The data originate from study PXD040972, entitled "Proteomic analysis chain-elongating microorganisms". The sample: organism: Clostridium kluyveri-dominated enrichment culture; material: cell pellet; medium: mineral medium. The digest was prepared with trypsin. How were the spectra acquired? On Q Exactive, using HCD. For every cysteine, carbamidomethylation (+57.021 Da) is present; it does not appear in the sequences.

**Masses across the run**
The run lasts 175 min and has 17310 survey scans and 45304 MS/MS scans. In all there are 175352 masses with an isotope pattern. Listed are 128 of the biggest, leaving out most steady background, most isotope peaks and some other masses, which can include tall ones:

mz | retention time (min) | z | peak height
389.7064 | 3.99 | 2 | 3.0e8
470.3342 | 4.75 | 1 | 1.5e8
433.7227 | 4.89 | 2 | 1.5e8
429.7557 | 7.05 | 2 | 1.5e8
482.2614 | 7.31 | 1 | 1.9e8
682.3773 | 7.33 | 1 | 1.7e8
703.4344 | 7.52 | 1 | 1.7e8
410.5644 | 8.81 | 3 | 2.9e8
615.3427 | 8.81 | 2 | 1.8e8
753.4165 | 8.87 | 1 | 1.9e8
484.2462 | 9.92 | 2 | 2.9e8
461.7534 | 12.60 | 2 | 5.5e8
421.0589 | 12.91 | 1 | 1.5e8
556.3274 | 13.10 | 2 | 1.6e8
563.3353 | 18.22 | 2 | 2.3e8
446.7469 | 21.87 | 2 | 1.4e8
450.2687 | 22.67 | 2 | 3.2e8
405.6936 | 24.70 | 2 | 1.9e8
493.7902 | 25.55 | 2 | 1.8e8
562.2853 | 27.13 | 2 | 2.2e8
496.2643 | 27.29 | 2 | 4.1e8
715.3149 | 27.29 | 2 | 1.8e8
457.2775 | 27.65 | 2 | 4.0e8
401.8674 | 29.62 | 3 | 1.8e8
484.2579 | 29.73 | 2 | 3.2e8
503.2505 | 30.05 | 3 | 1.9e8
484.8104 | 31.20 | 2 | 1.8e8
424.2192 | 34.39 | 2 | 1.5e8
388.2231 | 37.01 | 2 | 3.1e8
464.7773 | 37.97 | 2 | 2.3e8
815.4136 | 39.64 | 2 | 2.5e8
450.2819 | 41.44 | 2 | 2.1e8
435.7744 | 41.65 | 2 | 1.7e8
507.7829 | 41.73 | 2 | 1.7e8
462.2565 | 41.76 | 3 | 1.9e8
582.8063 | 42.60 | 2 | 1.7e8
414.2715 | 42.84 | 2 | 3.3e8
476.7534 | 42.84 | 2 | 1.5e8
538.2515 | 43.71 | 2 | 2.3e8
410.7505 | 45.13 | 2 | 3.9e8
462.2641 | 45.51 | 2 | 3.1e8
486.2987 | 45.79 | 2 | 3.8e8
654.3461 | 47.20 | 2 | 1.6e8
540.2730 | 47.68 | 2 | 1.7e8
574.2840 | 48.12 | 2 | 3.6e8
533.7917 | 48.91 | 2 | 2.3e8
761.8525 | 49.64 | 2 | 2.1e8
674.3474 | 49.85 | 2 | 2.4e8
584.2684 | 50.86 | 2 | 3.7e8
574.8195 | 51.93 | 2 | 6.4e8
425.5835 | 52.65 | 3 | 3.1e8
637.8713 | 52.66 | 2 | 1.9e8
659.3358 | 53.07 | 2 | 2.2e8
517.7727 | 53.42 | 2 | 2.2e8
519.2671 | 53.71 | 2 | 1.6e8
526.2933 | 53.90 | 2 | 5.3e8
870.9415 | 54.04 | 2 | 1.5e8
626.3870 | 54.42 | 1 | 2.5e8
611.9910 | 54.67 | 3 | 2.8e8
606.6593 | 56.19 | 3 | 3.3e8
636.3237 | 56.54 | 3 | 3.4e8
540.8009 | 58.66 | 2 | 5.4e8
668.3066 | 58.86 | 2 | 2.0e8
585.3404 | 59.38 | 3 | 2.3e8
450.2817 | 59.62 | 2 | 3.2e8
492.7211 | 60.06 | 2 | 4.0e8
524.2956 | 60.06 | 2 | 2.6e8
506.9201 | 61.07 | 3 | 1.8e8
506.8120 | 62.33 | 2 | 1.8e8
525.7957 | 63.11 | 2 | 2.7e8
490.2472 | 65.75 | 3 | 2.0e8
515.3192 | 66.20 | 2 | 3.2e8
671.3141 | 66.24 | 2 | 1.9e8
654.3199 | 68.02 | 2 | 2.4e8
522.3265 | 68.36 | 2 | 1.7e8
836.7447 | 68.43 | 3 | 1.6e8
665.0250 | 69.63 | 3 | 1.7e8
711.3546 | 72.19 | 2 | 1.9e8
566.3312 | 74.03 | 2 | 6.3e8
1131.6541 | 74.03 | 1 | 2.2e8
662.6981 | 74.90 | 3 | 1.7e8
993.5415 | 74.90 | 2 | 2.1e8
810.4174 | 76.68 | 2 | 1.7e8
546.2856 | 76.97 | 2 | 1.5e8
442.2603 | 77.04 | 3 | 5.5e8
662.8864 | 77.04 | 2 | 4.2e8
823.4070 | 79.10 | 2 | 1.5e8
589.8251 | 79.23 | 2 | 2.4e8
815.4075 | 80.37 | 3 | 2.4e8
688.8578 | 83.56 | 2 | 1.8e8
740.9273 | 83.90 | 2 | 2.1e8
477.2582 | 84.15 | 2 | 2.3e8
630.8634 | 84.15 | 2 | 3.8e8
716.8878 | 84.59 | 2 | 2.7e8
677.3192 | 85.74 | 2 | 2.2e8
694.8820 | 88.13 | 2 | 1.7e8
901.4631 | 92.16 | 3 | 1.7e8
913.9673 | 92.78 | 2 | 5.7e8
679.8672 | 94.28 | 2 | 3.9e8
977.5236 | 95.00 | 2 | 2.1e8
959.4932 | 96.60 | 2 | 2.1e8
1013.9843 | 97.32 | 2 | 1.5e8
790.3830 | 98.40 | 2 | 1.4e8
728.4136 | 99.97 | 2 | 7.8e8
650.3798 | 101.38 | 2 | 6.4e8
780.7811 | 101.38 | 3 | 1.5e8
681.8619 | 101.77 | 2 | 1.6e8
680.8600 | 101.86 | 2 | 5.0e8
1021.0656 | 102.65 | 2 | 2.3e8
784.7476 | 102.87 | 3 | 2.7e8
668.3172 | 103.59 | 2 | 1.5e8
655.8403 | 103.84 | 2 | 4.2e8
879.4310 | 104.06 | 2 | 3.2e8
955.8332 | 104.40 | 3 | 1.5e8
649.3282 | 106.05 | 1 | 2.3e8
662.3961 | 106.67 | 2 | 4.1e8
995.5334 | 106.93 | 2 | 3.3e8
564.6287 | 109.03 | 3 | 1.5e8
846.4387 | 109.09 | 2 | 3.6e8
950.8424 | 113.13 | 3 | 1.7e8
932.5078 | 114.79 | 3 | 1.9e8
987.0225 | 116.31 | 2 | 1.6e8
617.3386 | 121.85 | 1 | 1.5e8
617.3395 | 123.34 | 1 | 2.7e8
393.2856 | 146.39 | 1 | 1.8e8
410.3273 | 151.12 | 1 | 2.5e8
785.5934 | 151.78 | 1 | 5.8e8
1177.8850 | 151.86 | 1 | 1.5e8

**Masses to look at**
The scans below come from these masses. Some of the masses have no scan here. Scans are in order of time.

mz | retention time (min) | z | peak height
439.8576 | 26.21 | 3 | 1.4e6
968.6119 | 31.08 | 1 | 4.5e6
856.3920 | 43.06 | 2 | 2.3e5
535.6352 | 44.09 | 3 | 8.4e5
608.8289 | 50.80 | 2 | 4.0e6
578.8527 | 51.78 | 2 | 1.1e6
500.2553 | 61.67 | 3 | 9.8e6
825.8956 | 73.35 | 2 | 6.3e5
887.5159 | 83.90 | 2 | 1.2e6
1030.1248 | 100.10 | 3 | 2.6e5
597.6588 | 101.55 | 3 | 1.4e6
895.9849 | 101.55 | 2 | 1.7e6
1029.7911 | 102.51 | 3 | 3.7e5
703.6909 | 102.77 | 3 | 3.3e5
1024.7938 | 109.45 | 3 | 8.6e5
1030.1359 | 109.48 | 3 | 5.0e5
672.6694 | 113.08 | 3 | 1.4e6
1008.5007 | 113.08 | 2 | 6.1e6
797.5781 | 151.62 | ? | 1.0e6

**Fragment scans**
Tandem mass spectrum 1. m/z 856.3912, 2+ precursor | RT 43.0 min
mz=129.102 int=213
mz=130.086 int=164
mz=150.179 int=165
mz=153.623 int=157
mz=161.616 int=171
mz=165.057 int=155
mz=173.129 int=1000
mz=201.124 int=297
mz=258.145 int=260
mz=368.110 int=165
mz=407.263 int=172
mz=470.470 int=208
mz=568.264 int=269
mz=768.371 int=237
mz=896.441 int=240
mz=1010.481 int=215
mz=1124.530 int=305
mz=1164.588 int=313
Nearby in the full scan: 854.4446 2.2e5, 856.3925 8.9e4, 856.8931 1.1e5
Assignments:
568.264  y4
768.371  y6 +SI
896.441  y8 +GA
1010.481  y9 +N
1124.530  y10 +N
201.124  b2 +SI
129.102  y1-18
130.086  y1-17
258.145  y2-18
173.129  a2
Peptide call: SISDNANNGASIEYEK
How sure: strong, 90%

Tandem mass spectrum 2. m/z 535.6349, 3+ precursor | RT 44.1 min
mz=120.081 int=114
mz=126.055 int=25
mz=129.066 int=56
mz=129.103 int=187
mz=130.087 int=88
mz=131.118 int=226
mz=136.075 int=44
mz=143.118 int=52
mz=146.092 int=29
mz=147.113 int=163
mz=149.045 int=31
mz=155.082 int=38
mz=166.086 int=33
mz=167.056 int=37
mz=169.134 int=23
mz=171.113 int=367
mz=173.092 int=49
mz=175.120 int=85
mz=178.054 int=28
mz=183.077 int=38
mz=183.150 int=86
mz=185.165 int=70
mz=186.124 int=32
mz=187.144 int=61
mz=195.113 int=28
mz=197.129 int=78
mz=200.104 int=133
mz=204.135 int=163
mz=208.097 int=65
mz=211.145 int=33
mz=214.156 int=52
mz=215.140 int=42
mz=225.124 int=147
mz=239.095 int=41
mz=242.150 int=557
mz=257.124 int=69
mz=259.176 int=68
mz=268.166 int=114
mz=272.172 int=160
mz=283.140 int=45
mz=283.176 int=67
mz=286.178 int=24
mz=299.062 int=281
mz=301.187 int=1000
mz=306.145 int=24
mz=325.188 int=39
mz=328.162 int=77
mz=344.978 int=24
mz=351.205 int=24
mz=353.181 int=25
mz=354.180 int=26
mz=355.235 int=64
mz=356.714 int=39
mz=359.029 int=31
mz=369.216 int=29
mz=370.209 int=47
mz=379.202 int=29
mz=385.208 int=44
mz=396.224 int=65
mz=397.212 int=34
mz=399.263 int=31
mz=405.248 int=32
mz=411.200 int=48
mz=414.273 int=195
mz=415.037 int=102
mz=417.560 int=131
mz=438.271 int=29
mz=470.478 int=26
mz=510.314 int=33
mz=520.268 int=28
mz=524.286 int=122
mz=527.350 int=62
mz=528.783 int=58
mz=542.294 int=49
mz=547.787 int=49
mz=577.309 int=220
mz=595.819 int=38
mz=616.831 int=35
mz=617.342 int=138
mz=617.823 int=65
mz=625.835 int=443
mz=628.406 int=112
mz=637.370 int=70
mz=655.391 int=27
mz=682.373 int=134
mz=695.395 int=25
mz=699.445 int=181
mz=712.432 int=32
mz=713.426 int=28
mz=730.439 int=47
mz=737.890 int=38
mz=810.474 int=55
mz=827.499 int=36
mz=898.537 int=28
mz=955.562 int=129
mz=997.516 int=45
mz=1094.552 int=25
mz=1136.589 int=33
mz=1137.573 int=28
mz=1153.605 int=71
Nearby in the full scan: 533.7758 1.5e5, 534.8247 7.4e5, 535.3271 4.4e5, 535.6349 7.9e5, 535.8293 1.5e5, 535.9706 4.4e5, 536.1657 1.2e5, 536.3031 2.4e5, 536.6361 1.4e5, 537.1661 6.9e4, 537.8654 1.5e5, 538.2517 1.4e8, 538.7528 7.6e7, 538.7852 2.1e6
Assignments:
175.120  y1 +R
272.172  y2 +P
527.350  y4 +VR
655.391  y5 +Q
712.432  y6 +G
356.714  y6^2
528.783  y9^2 +NTE
1153.605  y10 +P
577.309  y10^2
625.835  y11^2 +P
417.560  y11^3
682.373  y12^2 +L
242.150  b2 +IQ
355.235  b3 +L
510.314  y4-17
695.395  y6-17
520.268  y9-17^2
1136.589  y10-17
616.831  y11-18^2
737.890  y13-17^2
225.124  b2-17
214.156  a2
Peptide call: IQLPPNTEGQVRPR
How sure: very strong, 99%
Probable second peptide in the scan: IGAQATILPGK/2 at m/z 534.83, with y1 147.113, b2 171.113, y2 204.135, y3 301.187, b4 370.209, y4 414.273, b6 542.294, y6 628.406, y7 699.445, y8 827.499, y9 898.537, y10 955.562

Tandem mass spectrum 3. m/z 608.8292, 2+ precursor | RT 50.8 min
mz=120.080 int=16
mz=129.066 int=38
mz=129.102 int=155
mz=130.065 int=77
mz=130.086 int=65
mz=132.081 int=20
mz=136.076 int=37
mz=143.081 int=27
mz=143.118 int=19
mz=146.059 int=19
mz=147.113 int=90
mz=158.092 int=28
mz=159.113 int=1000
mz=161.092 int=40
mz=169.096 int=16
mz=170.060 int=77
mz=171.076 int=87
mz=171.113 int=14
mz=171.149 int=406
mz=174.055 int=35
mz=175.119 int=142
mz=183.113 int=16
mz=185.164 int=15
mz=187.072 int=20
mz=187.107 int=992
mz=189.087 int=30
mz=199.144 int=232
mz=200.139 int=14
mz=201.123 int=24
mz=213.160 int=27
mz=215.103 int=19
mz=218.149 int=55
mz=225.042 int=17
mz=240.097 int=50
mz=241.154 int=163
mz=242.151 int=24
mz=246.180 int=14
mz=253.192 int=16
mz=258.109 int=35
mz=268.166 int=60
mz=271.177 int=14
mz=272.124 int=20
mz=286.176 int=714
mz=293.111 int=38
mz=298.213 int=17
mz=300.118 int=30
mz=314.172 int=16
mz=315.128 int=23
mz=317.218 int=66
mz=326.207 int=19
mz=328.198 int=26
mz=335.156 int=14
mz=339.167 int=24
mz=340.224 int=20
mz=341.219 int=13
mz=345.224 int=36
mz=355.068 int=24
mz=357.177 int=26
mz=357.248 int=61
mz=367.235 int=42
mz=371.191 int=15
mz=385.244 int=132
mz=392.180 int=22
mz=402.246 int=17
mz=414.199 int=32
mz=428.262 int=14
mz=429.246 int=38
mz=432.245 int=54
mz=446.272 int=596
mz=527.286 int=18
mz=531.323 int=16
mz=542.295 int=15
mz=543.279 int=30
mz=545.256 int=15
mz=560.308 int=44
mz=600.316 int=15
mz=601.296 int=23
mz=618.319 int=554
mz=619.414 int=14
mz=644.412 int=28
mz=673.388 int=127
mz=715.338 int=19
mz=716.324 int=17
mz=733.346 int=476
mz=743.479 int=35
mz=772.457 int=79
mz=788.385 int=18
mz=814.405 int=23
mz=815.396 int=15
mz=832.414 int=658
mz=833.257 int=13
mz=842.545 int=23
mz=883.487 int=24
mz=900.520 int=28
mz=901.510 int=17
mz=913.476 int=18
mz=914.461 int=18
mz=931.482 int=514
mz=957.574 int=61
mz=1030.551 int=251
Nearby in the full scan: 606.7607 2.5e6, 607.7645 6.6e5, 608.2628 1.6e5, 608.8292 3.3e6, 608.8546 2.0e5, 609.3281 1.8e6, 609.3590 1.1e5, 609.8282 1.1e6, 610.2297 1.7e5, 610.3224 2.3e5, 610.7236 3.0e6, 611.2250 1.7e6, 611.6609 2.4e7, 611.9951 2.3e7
Assignments:
175.119  y1 +R
345.224  y3 +GL
446.272  y4 +T
618.319  y6 +GD
733.346  y7 +D
832.414  y8 +V
931.482  y9 +V
1030.551  y10 +V
187.107  b2 +SV
286.176  b3 +V
385.244  b4 +V
158.092  y1-17
271.177  y2-17
328.198  y3-17
428.262  y4-18
429.246  y4-17
601.296  y6-17
715.338  y7-18
716.324  y7-17
814.405  y8-18
815.396  y8-17
913.476  y9-18
914.461  y9-17
169.096  b2-18
268.166  b3-18
367.235  b4-18
159.113  a2
357.248  a4
600.316  parent-17^2
143.118  int GL-28
171.113  int GL
171.149  int VV-28
199.144  int VV
215.103  int VD
272.124  int VDG
298.213  int VVV
314.172  int VVD
371.191  int VVDG
Peptide call: SVVVVDGDTGLR
How sure: very strong, 99%

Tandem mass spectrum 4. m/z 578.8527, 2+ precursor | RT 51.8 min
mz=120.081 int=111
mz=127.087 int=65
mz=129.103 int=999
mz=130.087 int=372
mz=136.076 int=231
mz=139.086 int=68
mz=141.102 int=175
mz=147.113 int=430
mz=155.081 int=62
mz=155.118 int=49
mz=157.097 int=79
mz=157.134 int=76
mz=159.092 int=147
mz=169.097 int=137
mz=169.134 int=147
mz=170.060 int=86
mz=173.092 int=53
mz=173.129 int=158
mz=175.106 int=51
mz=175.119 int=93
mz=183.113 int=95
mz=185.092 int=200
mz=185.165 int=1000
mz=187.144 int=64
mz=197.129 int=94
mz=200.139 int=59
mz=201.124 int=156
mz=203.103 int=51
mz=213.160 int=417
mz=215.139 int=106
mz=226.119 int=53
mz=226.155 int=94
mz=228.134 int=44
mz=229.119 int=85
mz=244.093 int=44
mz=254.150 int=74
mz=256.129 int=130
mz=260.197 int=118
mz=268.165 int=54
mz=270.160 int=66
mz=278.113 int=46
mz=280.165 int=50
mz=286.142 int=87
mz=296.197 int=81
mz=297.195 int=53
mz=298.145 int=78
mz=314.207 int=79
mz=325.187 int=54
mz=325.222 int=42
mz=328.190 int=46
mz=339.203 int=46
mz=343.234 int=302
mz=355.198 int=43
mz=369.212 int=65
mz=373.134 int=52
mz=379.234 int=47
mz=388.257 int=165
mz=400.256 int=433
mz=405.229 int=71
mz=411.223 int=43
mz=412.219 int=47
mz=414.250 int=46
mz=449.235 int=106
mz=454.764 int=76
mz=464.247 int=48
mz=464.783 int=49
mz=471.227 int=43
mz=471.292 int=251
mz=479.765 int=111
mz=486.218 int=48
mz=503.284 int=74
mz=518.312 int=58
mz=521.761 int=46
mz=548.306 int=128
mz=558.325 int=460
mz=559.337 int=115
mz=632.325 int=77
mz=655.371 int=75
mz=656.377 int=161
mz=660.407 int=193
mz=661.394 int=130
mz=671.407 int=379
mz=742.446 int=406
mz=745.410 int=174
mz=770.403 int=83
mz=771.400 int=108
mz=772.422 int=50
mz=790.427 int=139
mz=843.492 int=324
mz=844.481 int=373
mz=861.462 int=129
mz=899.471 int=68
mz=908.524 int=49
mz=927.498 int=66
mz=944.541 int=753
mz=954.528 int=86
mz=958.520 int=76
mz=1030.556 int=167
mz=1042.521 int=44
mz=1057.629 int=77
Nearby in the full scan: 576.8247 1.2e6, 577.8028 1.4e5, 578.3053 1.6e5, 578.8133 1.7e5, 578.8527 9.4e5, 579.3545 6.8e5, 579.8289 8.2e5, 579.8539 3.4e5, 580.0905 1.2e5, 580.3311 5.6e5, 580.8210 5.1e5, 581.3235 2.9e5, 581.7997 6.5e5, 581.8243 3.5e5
Assignments:
147.113  y1 +K
343.234  y3 +PV
400.256  y4 +G
471.292  y5 +A
558.325  y6 +S
671.407  y7 +L
742.446  y8 +A
843.492  y9 +T
944.541  y10 +T
1057.629  y11 +L
213.160  b2 +VL
314.207  b3 +T
129.103  y1-18
130.087  y1-17
325.222  y3-18
296.197  b3-18
185.165  a2
127.087  int GP-28
155.081  int GP
169.134  int PV-28
173.092  int TA
173.129  int LS-28
175.106  int TT-28
183.113  int LS-18
185.092  int TT-18
187.144  int LT-28
197.129  int PV
201.124  int LS
203.103  int TT
215.139  int LT
226.119  int AGP
254.150  int GPV
325.187  int AGPV
Peptide call: VLTTALSAGPVK
How sure: very strong, 99%

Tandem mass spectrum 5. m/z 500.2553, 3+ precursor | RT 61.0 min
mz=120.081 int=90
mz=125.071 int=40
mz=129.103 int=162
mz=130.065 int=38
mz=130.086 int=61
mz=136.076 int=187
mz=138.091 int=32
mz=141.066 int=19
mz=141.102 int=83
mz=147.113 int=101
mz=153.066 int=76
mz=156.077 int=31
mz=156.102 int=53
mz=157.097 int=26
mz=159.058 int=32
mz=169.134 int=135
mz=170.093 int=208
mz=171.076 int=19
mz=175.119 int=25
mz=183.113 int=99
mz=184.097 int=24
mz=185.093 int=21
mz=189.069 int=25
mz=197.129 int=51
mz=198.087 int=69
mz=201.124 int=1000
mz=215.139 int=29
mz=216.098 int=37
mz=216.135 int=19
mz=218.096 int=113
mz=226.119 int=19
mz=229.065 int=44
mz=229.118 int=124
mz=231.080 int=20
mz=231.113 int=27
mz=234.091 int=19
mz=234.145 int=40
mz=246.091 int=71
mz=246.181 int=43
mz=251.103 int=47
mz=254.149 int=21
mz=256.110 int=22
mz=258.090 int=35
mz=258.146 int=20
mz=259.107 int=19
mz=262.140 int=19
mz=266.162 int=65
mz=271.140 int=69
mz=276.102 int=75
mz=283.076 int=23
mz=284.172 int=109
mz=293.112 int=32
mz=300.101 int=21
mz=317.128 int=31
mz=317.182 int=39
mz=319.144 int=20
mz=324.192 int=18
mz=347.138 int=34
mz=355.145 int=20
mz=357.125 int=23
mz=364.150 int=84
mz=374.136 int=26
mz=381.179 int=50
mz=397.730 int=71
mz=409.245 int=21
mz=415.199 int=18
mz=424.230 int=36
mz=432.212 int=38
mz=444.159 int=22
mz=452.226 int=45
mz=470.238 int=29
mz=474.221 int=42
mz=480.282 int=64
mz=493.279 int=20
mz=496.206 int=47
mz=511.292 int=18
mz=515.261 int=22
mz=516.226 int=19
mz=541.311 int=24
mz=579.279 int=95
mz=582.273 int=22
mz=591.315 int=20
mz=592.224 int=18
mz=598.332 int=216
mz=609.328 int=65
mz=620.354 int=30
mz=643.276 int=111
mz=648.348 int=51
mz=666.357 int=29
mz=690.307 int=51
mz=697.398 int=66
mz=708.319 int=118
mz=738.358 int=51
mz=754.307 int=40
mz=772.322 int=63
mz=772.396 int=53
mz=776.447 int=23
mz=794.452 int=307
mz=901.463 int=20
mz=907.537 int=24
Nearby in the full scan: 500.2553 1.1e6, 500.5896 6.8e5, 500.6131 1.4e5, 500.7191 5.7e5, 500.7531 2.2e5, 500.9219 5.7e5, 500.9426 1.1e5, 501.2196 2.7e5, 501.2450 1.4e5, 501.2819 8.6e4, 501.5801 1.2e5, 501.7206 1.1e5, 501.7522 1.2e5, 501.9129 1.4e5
Assignments: none
Peptide call: no peptide assigned

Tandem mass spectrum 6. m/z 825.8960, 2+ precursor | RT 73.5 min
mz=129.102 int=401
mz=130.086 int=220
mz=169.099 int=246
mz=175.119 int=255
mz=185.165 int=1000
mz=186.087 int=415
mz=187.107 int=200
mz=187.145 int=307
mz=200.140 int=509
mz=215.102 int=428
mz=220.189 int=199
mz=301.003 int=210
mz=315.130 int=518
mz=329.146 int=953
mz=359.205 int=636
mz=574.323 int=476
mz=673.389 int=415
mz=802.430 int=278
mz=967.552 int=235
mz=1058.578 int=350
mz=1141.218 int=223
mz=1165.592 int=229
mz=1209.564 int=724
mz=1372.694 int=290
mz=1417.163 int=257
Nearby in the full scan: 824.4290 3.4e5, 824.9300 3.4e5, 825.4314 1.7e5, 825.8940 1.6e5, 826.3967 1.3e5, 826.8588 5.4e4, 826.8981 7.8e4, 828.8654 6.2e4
Assignments:
574.323  y5
673.389  y6 +V
802.430  y7 +E
1209.564  y10 +DEY
215.102  b2 +VD
329.146  b3 +N
129.102  y1-18
130.086  y1-17
187.107  a2
315.130  int GQE
Peptide call: VDNIDEYEVGQEIK
How sure: strong, 90%

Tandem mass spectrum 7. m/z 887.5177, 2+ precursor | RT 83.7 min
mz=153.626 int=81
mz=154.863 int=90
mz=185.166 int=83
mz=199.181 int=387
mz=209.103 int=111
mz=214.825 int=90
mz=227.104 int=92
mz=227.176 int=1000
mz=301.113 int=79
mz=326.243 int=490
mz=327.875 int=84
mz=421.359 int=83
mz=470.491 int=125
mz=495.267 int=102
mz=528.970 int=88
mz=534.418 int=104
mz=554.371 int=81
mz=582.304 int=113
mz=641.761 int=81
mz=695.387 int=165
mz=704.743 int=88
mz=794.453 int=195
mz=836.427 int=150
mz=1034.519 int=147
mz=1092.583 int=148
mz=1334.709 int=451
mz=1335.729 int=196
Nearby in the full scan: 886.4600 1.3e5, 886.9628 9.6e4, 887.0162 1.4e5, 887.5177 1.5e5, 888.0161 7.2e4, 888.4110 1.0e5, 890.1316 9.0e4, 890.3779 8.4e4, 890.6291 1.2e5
Assignments:
495.267  y5
582.304  y6 +S
695.387  y7 +L
794.453  y8 +V
1334.709  y13
227.176  b2 +II
326.243  b3 +V
199.181  a2
Peptide call: IIVLPNETVVLSGHGPK as its M+1 isotope
How sure: strong, 90%

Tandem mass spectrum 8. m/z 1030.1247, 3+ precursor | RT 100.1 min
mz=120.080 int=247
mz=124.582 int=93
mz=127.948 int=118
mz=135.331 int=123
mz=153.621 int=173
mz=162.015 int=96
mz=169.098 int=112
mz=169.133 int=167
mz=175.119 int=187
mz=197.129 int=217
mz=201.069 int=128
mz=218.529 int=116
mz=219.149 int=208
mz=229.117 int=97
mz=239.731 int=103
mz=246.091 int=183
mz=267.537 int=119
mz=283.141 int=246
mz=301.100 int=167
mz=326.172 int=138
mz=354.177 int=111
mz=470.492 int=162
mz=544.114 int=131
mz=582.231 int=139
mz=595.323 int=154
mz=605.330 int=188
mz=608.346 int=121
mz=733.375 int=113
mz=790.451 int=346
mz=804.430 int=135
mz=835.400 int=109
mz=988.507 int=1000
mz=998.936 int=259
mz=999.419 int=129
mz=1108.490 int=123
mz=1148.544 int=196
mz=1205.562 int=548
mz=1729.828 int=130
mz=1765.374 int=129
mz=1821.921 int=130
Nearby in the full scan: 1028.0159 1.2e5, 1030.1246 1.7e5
Assignments:
175.119  y1 +R
605.330  y5
733.375  y6 +Q
804.430  y7 +A
988.507  y9 +PS
1148.544  y10 +C
1205.562  y11 +G
246.091  b2 +MN
582.231  b6-17
283.141  int NPA
354.177  int PANA
120.080  immonium F
Peptide call: MNPANAQKLM(ox)N(deam)FGMGCVGCPSAQSETLR as its M+2 isotope
How sure: weak, 40%
Runners-up: MNPAN(deam)AQKLM(ox)NFGMGCVGCPSAQSETLR as its M+2 isotope (very weak, 30%); MNPANAQ(deam)KLM(ox)NFGMGCVGCPSAQSETLR as its M+2 isotope (very weak, 10%)

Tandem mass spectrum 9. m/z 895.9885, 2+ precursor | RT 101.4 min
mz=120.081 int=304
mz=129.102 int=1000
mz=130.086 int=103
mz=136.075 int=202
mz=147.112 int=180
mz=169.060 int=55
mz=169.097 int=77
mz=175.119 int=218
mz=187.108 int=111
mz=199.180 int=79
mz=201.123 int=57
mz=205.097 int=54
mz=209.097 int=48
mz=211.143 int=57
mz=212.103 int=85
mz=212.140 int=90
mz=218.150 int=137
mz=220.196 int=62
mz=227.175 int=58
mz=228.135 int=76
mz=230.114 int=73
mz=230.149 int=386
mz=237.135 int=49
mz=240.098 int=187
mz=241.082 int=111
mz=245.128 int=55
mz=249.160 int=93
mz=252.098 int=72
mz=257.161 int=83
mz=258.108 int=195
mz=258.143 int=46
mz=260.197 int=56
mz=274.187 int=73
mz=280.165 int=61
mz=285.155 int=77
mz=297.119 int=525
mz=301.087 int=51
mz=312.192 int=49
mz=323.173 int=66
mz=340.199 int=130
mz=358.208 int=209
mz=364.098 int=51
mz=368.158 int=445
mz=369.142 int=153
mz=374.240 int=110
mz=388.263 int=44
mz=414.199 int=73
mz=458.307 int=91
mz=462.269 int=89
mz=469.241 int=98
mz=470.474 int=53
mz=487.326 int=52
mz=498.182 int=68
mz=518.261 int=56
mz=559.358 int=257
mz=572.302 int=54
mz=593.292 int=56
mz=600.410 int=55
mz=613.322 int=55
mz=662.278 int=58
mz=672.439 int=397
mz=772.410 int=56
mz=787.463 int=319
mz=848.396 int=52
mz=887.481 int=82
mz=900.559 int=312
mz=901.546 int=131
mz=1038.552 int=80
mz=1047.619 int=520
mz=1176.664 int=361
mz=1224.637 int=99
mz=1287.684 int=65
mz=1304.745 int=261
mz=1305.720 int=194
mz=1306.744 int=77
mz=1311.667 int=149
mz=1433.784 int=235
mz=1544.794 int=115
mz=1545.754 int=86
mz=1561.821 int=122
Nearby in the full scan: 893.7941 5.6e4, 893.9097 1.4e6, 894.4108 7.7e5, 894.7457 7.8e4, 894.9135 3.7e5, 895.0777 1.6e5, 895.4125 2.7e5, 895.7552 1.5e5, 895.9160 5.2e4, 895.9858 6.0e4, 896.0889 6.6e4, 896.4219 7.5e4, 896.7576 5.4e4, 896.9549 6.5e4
Assignments:
175.119  y1 +R
274.187  y2 +V
458.307  y4 +AL
559.358  y5 +T
672.439  y6 +I
787.463  y7 +D
900.559  y8 +I
1047.619  y9 +F
1176.664  y10 +E
1561.821  y13 +QEQ
230.149  b2 +TK
358.208  b3 +Q
257.161  y2-17
1287.684  y11-17
1544.794  y13-17
772.410  y13-18^2
212.140  b2-18
340.199  b3-18
469.241  b4-18
887.481  parent-17^2
230.114  int QE-28
240.098  int QE-18
258.108  int QE
518.261  int QEFI
120.081  immonium F
Peptide call: TKQEQEFIDITALVR
How sure: very strong, 99%

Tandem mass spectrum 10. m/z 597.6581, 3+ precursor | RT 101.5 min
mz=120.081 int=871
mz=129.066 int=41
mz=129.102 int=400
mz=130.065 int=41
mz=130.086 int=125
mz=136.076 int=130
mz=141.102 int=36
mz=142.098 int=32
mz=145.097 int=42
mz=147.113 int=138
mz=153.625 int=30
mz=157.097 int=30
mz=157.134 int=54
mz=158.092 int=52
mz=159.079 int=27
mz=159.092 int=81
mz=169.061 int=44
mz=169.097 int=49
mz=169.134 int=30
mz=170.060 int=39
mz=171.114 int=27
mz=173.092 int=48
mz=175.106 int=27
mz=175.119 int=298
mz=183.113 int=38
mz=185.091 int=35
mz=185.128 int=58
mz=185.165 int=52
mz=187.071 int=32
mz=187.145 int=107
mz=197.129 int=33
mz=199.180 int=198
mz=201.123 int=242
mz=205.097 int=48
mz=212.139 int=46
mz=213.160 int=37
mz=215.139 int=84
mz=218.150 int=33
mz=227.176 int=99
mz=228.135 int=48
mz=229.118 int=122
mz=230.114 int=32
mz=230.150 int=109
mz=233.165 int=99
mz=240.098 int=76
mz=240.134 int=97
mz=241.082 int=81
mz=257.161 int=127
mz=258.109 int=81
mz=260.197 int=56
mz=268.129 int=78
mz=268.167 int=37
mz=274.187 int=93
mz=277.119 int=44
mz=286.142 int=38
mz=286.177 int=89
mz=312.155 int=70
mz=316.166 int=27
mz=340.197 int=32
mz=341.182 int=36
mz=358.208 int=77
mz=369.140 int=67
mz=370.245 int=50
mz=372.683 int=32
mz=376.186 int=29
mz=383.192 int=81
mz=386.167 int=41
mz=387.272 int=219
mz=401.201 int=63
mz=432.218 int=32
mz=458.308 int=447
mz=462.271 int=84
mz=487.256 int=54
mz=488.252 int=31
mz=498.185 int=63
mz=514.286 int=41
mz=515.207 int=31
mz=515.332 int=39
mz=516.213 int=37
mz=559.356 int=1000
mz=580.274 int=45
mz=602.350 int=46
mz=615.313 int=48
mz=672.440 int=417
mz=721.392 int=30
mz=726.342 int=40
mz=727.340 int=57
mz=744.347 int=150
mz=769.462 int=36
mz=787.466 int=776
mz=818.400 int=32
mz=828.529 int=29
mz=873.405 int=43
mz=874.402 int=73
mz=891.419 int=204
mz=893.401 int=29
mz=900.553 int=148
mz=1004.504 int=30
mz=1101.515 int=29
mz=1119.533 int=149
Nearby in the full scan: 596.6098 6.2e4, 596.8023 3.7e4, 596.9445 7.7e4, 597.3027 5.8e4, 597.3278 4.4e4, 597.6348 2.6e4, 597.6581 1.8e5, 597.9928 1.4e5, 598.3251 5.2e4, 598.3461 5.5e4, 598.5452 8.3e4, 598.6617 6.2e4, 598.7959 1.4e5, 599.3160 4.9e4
Same neutral mass as scan 9, in a different charge state and at about the same time. Recurring here: that scan's b3, y1, y2, y4, y5, y6, y7 and y8.
Assignments:
175.119  y1 +R
274.187  y2 +V
387.272  y3 +L
458.308  y4 +A
559.356  y5 +T
672.440  y6 +I
787.466  y7 +D
900.553  y8 +I
230.150  b2 +TK
358.208  b3 +Q
487.256  b4 +E
615.313  b5 +Q
744.347  b6 +E
372.683  b6^2
891.419  b7 +F
1004.504  b8 +I
1119.533  b9 +D
158.092  y1-17
257.161  y2-17
370.245  y3-17
769.462  y7-18
212.139  b2-18
340.197  b3-18
341.182  b3-17
726.342  b6-18
873.405  b7-18
874.402  b7-17
1101.515  b9-18
145.097  int TA-28
157.134  int AL-28
173.092  int TA
185.128  int AL
185.165  int LV-28
187.145  int IT-28
197.129  int IT-18
201.123  int ID-28
213.160  int LV
215.139  int IT
229.118  int ID
230.114  int QE-28
240.098  int QE-18
258.109  int QE
268.167  int ITA-18
277.119  int EF
286.177  int ITA
376.186  int FID
386.167  int QEQ
401.201  int DITA
515.207  int QEQE
120.081  immonium F
Peptide call: TKQEQEFIDITALVR
How sure: very strong, 98%

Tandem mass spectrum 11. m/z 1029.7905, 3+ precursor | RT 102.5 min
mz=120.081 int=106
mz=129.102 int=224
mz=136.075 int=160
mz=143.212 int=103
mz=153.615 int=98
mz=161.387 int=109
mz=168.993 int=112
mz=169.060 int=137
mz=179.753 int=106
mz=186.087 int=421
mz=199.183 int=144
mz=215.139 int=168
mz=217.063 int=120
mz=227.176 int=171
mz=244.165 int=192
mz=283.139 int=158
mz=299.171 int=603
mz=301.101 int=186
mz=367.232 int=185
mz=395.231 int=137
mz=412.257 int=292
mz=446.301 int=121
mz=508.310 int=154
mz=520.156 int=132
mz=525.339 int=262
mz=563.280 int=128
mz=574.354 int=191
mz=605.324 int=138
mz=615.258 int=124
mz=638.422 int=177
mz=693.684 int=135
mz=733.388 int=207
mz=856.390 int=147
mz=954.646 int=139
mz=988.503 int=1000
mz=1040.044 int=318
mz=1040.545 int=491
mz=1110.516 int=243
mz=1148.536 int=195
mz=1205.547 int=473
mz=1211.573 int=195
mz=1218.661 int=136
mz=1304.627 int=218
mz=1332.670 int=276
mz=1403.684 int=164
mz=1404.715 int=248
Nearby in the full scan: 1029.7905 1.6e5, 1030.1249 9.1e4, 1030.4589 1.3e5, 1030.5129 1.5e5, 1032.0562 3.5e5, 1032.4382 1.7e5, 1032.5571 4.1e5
Assignments:
605.324  y5
733.388  y6 +Q
988.503  y9 +PSA
1148.536  y10 +C
1205.547  y11 +G
1304.627  y12 +V
615.258  b6
283.139  int NPA
120.081  immonium F
Peptide call: M(ox)NPANAQKLMN(deam)FGMGCVGCPSAQSETLR as its M+1 isotope
How sure: weak, 60%
Runners-up: M(ox)NPANAQ(deam)KLMNFGMGCVGCPSAQSETLR as its M+1 isotope (very weak, 10%); M(ox)NPANAQKLMNFGMGCVGCPSAQSETLR as its M+2 isotope (very weak, 5%)

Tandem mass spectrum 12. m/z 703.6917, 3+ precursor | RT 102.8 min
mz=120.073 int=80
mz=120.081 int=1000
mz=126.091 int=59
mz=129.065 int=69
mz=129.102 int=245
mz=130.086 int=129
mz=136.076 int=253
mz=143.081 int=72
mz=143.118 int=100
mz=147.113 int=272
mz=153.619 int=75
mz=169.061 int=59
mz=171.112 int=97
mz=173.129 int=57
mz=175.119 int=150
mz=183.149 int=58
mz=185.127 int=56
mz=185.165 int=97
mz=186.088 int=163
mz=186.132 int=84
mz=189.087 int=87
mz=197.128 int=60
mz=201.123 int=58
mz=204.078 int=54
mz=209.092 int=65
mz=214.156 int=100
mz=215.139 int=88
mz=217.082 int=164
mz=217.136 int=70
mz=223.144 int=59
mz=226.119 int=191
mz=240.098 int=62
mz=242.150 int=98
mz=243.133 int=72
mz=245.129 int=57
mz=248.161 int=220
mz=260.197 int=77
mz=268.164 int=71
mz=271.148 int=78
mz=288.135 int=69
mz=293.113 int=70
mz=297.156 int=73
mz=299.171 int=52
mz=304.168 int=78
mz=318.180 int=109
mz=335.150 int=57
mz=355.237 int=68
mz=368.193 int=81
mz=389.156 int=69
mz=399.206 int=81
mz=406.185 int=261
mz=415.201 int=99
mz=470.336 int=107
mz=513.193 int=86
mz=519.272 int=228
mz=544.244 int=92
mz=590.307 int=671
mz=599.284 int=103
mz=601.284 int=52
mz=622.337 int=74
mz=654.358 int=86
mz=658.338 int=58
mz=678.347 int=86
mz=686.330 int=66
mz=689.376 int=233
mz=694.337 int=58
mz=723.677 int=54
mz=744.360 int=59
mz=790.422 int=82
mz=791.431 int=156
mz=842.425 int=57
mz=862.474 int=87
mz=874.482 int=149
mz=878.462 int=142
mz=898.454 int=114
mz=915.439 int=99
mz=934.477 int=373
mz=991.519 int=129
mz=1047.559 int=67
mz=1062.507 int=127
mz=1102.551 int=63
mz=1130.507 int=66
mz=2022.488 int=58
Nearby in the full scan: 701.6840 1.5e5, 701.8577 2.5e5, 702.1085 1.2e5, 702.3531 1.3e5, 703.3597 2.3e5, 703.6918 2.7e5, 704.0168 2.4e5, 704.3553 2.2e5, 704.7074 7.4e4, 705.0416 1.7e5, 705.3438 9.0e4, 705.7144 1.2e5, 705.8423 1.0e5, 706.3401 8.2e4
Assignments:
175.119  y1 +R
335.150  y2 +C
406.185  y3 +A
519.272  y4 +I
590.307  y5 +A
689.376  y6 +V
790.422  y7 +T
934.477  y9 +GS
1047.559  y10 +I
143.081  b2 +AA
744.360  b8
915.439  b11 +GGG
1062.507  b12 +F
389.156  y3-17
186.088  int AGG
297.156  int PQA
318.180  int GFI
368.193  int PQAA
120.081  immonium F
Peptide call: AAFSPQAAGGGFIGSTVAIACR
How sure: very strong, 99%

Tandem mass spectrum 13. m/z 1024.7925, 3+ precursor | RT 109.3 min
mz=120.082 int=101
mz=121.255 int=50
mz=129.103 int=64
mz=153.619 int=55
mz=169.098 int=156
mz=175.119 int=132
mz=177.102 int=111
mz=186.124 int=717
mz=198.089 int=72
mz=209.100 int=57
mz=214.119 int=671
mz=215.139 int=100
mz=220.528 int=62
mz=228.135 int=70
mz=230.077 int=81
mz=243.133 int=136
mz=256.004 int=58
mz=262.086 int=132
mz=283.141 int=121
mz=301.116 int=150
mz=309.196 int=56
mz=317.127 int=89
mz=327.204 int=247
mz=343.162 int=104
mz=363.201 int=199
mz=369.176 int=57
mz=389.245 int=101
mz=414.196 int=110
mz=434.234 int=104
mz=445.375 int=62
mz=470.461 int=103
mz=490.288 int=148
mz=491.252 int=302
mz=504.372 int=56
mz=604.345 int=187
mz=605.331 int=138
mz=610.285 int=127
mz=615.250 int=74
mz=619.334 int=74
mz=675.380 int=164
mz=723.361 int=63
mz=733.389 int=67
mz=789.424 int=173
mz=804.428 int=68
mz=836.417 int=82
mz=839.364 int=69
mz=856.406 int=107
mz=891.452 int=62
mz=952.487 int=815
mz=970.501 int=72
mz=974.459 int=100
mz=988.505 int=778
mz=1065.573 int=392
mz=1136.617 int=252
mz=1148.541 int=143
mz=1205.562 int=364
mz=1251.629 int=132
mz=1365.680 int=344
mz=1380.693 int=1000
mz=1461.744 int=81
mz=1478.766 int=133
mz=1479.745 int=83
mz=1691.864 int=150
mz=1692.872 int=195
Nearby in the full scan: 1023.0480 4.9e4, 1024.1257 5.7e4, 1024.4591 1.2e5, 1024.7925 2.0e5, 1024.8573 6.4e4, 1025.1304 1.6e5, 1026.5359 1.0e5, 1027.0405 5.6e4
Assignments:
175.119  y1 +R
389.245  y3 +TL
605.331  y5 +SE
733.389  y6 +Q
804.428  y7 +A
891.452  y8 +S
988.505  y9 +P
1148.541  y10 +C
1205.562  y11 +G
856.406  b8
186.124  y3-18^2
970.501  y9-18
839.364  b8-17
283.141  int PAN
317.127  int GCV
120.082  immonium F
Peptide call: MN(deam)PANAQKLMNFGMGCVGCPSAQSETLR as its M+2 isotope
How sure: weak, 45%
Runners-up: MNPAN(deam)AQKLMNFGMGCVGCPSAQSETLR as its M+2 isotope (very weak, 35%); MNPANAQ(deam)KLMNFGMGCVGCPSAQSETLR as its M+2 isotope (very weak, 5%)

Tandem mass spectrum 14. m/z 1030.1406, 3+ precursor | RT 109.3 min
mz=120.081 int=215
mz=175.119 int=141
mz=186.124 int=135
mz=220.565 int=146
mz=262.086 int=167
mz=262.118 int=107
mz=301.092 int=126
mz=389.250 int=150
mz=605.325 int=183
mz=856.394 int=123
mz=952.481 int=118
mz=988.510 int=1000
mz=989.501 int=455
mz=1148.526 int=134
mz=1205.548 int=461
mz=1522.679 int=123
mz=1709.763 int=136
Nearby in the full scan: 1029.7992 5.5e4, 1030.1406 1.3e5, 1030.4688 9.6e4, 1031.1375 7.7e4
Assignments:
175.119  y1 +R
389.250  y3 +TL
605.325  y5 +SE
988.510  y9
1148.526  y10 +C
1205.548  y11 +G
1709.763  y16
262.086  b2 +M(ox)N
186.124  y3-18^2
262.118  int NF
120.081  immonium F
Peptide call: M(ox)NPANAQKLMNFGMGCVGCPSAQSETLR as its M+3 isotope
How sure: moderate, 75%
Runners-up: MNPANAQKLM(ox)NFGMGCVGCPSAQSETLR as its M+3 isotope (very weak, 5%)

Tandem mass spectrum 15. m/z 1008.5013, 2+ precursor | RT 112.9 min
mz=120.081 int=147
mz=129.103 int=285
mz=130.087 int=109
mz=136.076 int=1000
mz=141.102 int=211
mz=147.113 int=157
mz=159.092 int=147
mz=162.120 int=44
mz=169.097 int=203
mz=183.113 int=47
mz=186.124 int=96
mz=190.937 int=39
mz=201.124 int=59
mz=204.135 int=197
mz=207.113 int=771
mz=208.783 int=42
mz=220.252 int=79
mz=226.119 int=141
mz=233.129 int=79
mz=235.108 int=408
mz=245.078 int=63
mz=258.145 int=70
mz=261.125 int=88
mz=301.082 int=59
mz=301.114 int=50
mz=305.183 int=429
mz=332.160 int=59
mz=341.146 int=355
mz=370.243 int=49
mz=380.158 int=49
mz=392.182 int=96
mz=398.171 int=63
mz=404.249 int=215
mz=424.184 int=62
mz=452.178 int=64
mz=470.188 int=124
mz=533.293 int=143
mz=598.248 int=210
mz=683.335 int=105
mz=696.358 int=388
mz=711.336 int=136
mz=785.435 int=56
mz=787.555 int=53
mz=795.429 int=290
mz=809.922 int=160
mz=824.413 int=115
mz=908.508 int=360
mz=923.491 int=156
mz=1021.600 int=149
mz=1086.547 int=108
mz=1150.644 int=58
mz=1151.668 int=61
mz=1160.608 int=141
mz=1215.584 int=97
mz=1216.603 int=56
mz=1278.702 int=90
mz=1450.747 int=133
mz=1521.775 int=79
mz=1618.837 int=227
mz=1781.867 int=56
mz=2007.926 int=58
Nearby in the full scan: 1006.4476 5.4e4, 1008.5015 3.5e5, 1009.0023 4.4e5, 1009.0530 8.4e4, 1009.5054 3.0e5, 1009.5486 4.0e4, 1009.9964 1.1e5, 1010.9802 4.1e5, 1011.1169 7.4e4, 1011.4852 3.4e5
Assignments:
147.113  y1 +K
204.135  y2 +G
305.183  y3 +T
404.249  y4 +V
533.293  y5 +E
696.358  y6 +Y
795.429  y7 +V
908.508  y8 +L
1021.600  y9 +I
1278.702  y11 +EQ
1450.747  y13 +GD
1521.775  y14 +A
1618.837  y15 +P
809.922  y15^2
235.108  b2 +SF
398.171  b3 +Y
129.103  y1-18
130.087  y1-17
186.124  y2-18
380.158  b3-18
207.113  a2
141.102  int PA-28
169.097  int PA
183.113  int VT-18
201.124  int VT
226.119  int PAG
233.129  int YP-28
245.078  int DE
258.145  int VTG
261.125  int YP
332.160  int YPA
341.146  int PAGD
392.182  int VYE
470.188  int PAGDE
598.248  int PAGDEQ
120.081  immonium F
136.076  immonium Y
Peptide call: SFYPAGDEQILVYEVTGK
How sure: very strong, 99%

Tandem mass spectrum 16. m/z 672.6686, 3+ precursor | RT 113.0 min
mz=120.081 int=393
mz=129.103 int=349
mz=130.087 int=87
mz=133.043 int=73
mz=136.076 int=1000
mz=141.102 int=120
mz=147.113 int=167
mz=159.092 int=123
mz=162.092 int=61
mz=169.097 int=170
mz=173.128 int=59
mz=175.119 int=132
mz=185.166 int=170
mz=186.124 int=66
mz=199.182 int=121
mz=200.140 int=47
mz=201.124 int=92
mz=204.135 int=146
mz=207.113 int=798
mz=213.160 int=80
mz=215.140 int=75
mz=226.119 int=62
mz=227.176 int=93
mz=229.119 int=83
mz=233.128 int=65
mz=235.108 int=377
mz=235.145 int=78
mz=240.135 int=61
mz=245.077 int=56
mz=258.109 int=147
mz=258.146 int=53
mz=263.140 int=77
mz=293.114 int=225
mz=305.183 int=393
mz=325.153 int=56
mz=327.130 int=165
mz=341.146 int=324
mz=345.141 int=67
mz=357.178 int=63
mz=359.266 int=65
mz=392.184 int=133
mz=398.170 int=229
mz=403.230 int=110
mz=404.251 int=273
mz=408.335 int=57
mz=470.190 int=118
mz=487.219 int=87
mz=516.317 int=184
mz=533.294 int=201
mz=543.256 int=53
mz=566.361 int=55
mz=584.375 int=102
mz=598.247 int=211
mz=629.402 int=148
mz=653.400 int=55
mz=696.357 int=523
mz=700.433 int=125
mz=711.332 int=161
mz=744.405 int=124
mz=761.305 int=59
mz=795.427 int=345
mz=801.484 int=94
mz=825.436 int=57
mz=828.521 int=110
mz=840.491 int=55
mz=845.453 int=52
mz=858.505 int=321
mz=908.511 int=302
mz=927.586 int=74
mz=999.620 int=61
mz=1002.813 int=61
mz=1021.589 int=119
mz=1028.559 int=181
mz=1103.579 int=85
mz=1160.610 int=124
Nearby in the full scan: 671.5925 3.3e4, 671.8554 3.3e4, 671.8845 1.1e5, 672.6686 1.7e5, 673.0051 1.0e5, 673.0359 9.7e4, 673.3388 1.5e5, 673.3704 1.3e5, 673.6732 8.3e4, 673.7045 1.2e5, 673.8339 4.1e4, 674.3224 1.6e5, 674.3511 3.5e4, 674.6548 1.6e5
Same neutral mass as scan 15, in a different charge state and at about the same time. Shared peaks include scan 15's y2, y3, y4, y5, y6, y7, y8 and y9.
Assignments:
147.113  y1 +K
204.135  y2 +G
305.183  y3 +T
404.251  y4 +V
533.294  y5 +E
696.357  y6 +Y
795.427  y7 +V
908.511  y8 +L
1021.589  y9 +I
235.108  b2 +SF
398.170  b3 +Y
129.103  y1-18
130.087  y1-17
186.124  y2-18
258.146  y5-18^2
207.113  a2
141.102  int PA-28
169.097  int PA
173.128  int VT-28
185.166  int LV-28
199.182  int IL-28
201.124  int VT
213.160  int LV
226.119  int PAG
227.176  int IL
229.119  int EV
235.145  int VY-28
245.077  int DE
258.109  int EQ
263.140  int VY
293.114  int YE
341.146  int PAGD
392.184  int VYE
470.190  int PAGDE
598.247  int PAGDEQ
120.081  immonium F
136.076  immonium Y
Peptide call: SFYPAGDEQILVYEVTGK
How sure: very strong, 99%

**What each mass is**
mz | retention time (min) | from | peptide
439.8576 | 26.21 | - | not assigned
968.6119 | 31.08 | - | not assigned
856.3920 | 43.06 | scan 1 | SISDNANNGASIEYEK
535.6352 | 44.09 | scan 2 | IQLPPNTEGQVRPR
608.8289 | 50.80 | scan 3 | SVVVVDGDTGLR
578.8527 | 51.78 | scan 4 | VLTTALSAGPVK
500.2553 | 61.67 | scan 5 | not assigned
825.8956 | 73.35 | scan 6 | VDNIDEYEVGQEIK
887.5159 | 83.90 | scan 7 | IIVLPNETVVLSGHGPK as its M+1 isotope
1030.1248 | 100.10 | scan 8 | MNPANAQKLM(ox)N(deam)FGMGCVGCPSAQSETLR as its M+2 isotope (only a guess)
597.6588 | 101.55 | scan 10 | TKQEQEFIDITALVR
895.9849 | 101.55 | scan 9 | TKQEQEFIDITALVR
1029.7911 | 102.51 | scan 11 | M(ox)NPANAQKLMN(deam)FGMGCVGCPSAQSETLR as its M+1 isotope (uncertain)
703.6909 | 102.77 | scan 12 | AAFSPQAAGGGFIGSTVAIACR
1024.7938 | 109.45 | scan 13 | MN(deam)PANAQKLMNFGMGCVGCPSAQSETLR as its M+2 isotope (uncertain)
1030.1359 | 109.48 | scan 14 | M(ox)NPANAQKLMNFGMGCVGCPSAQSETLR as its M+3 isotope (uncertain)
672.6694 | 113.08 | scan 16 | SFYPAGDEQILVYEVTGK
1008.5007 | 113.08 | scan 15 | SFYPAGDEQILVYEVTGK
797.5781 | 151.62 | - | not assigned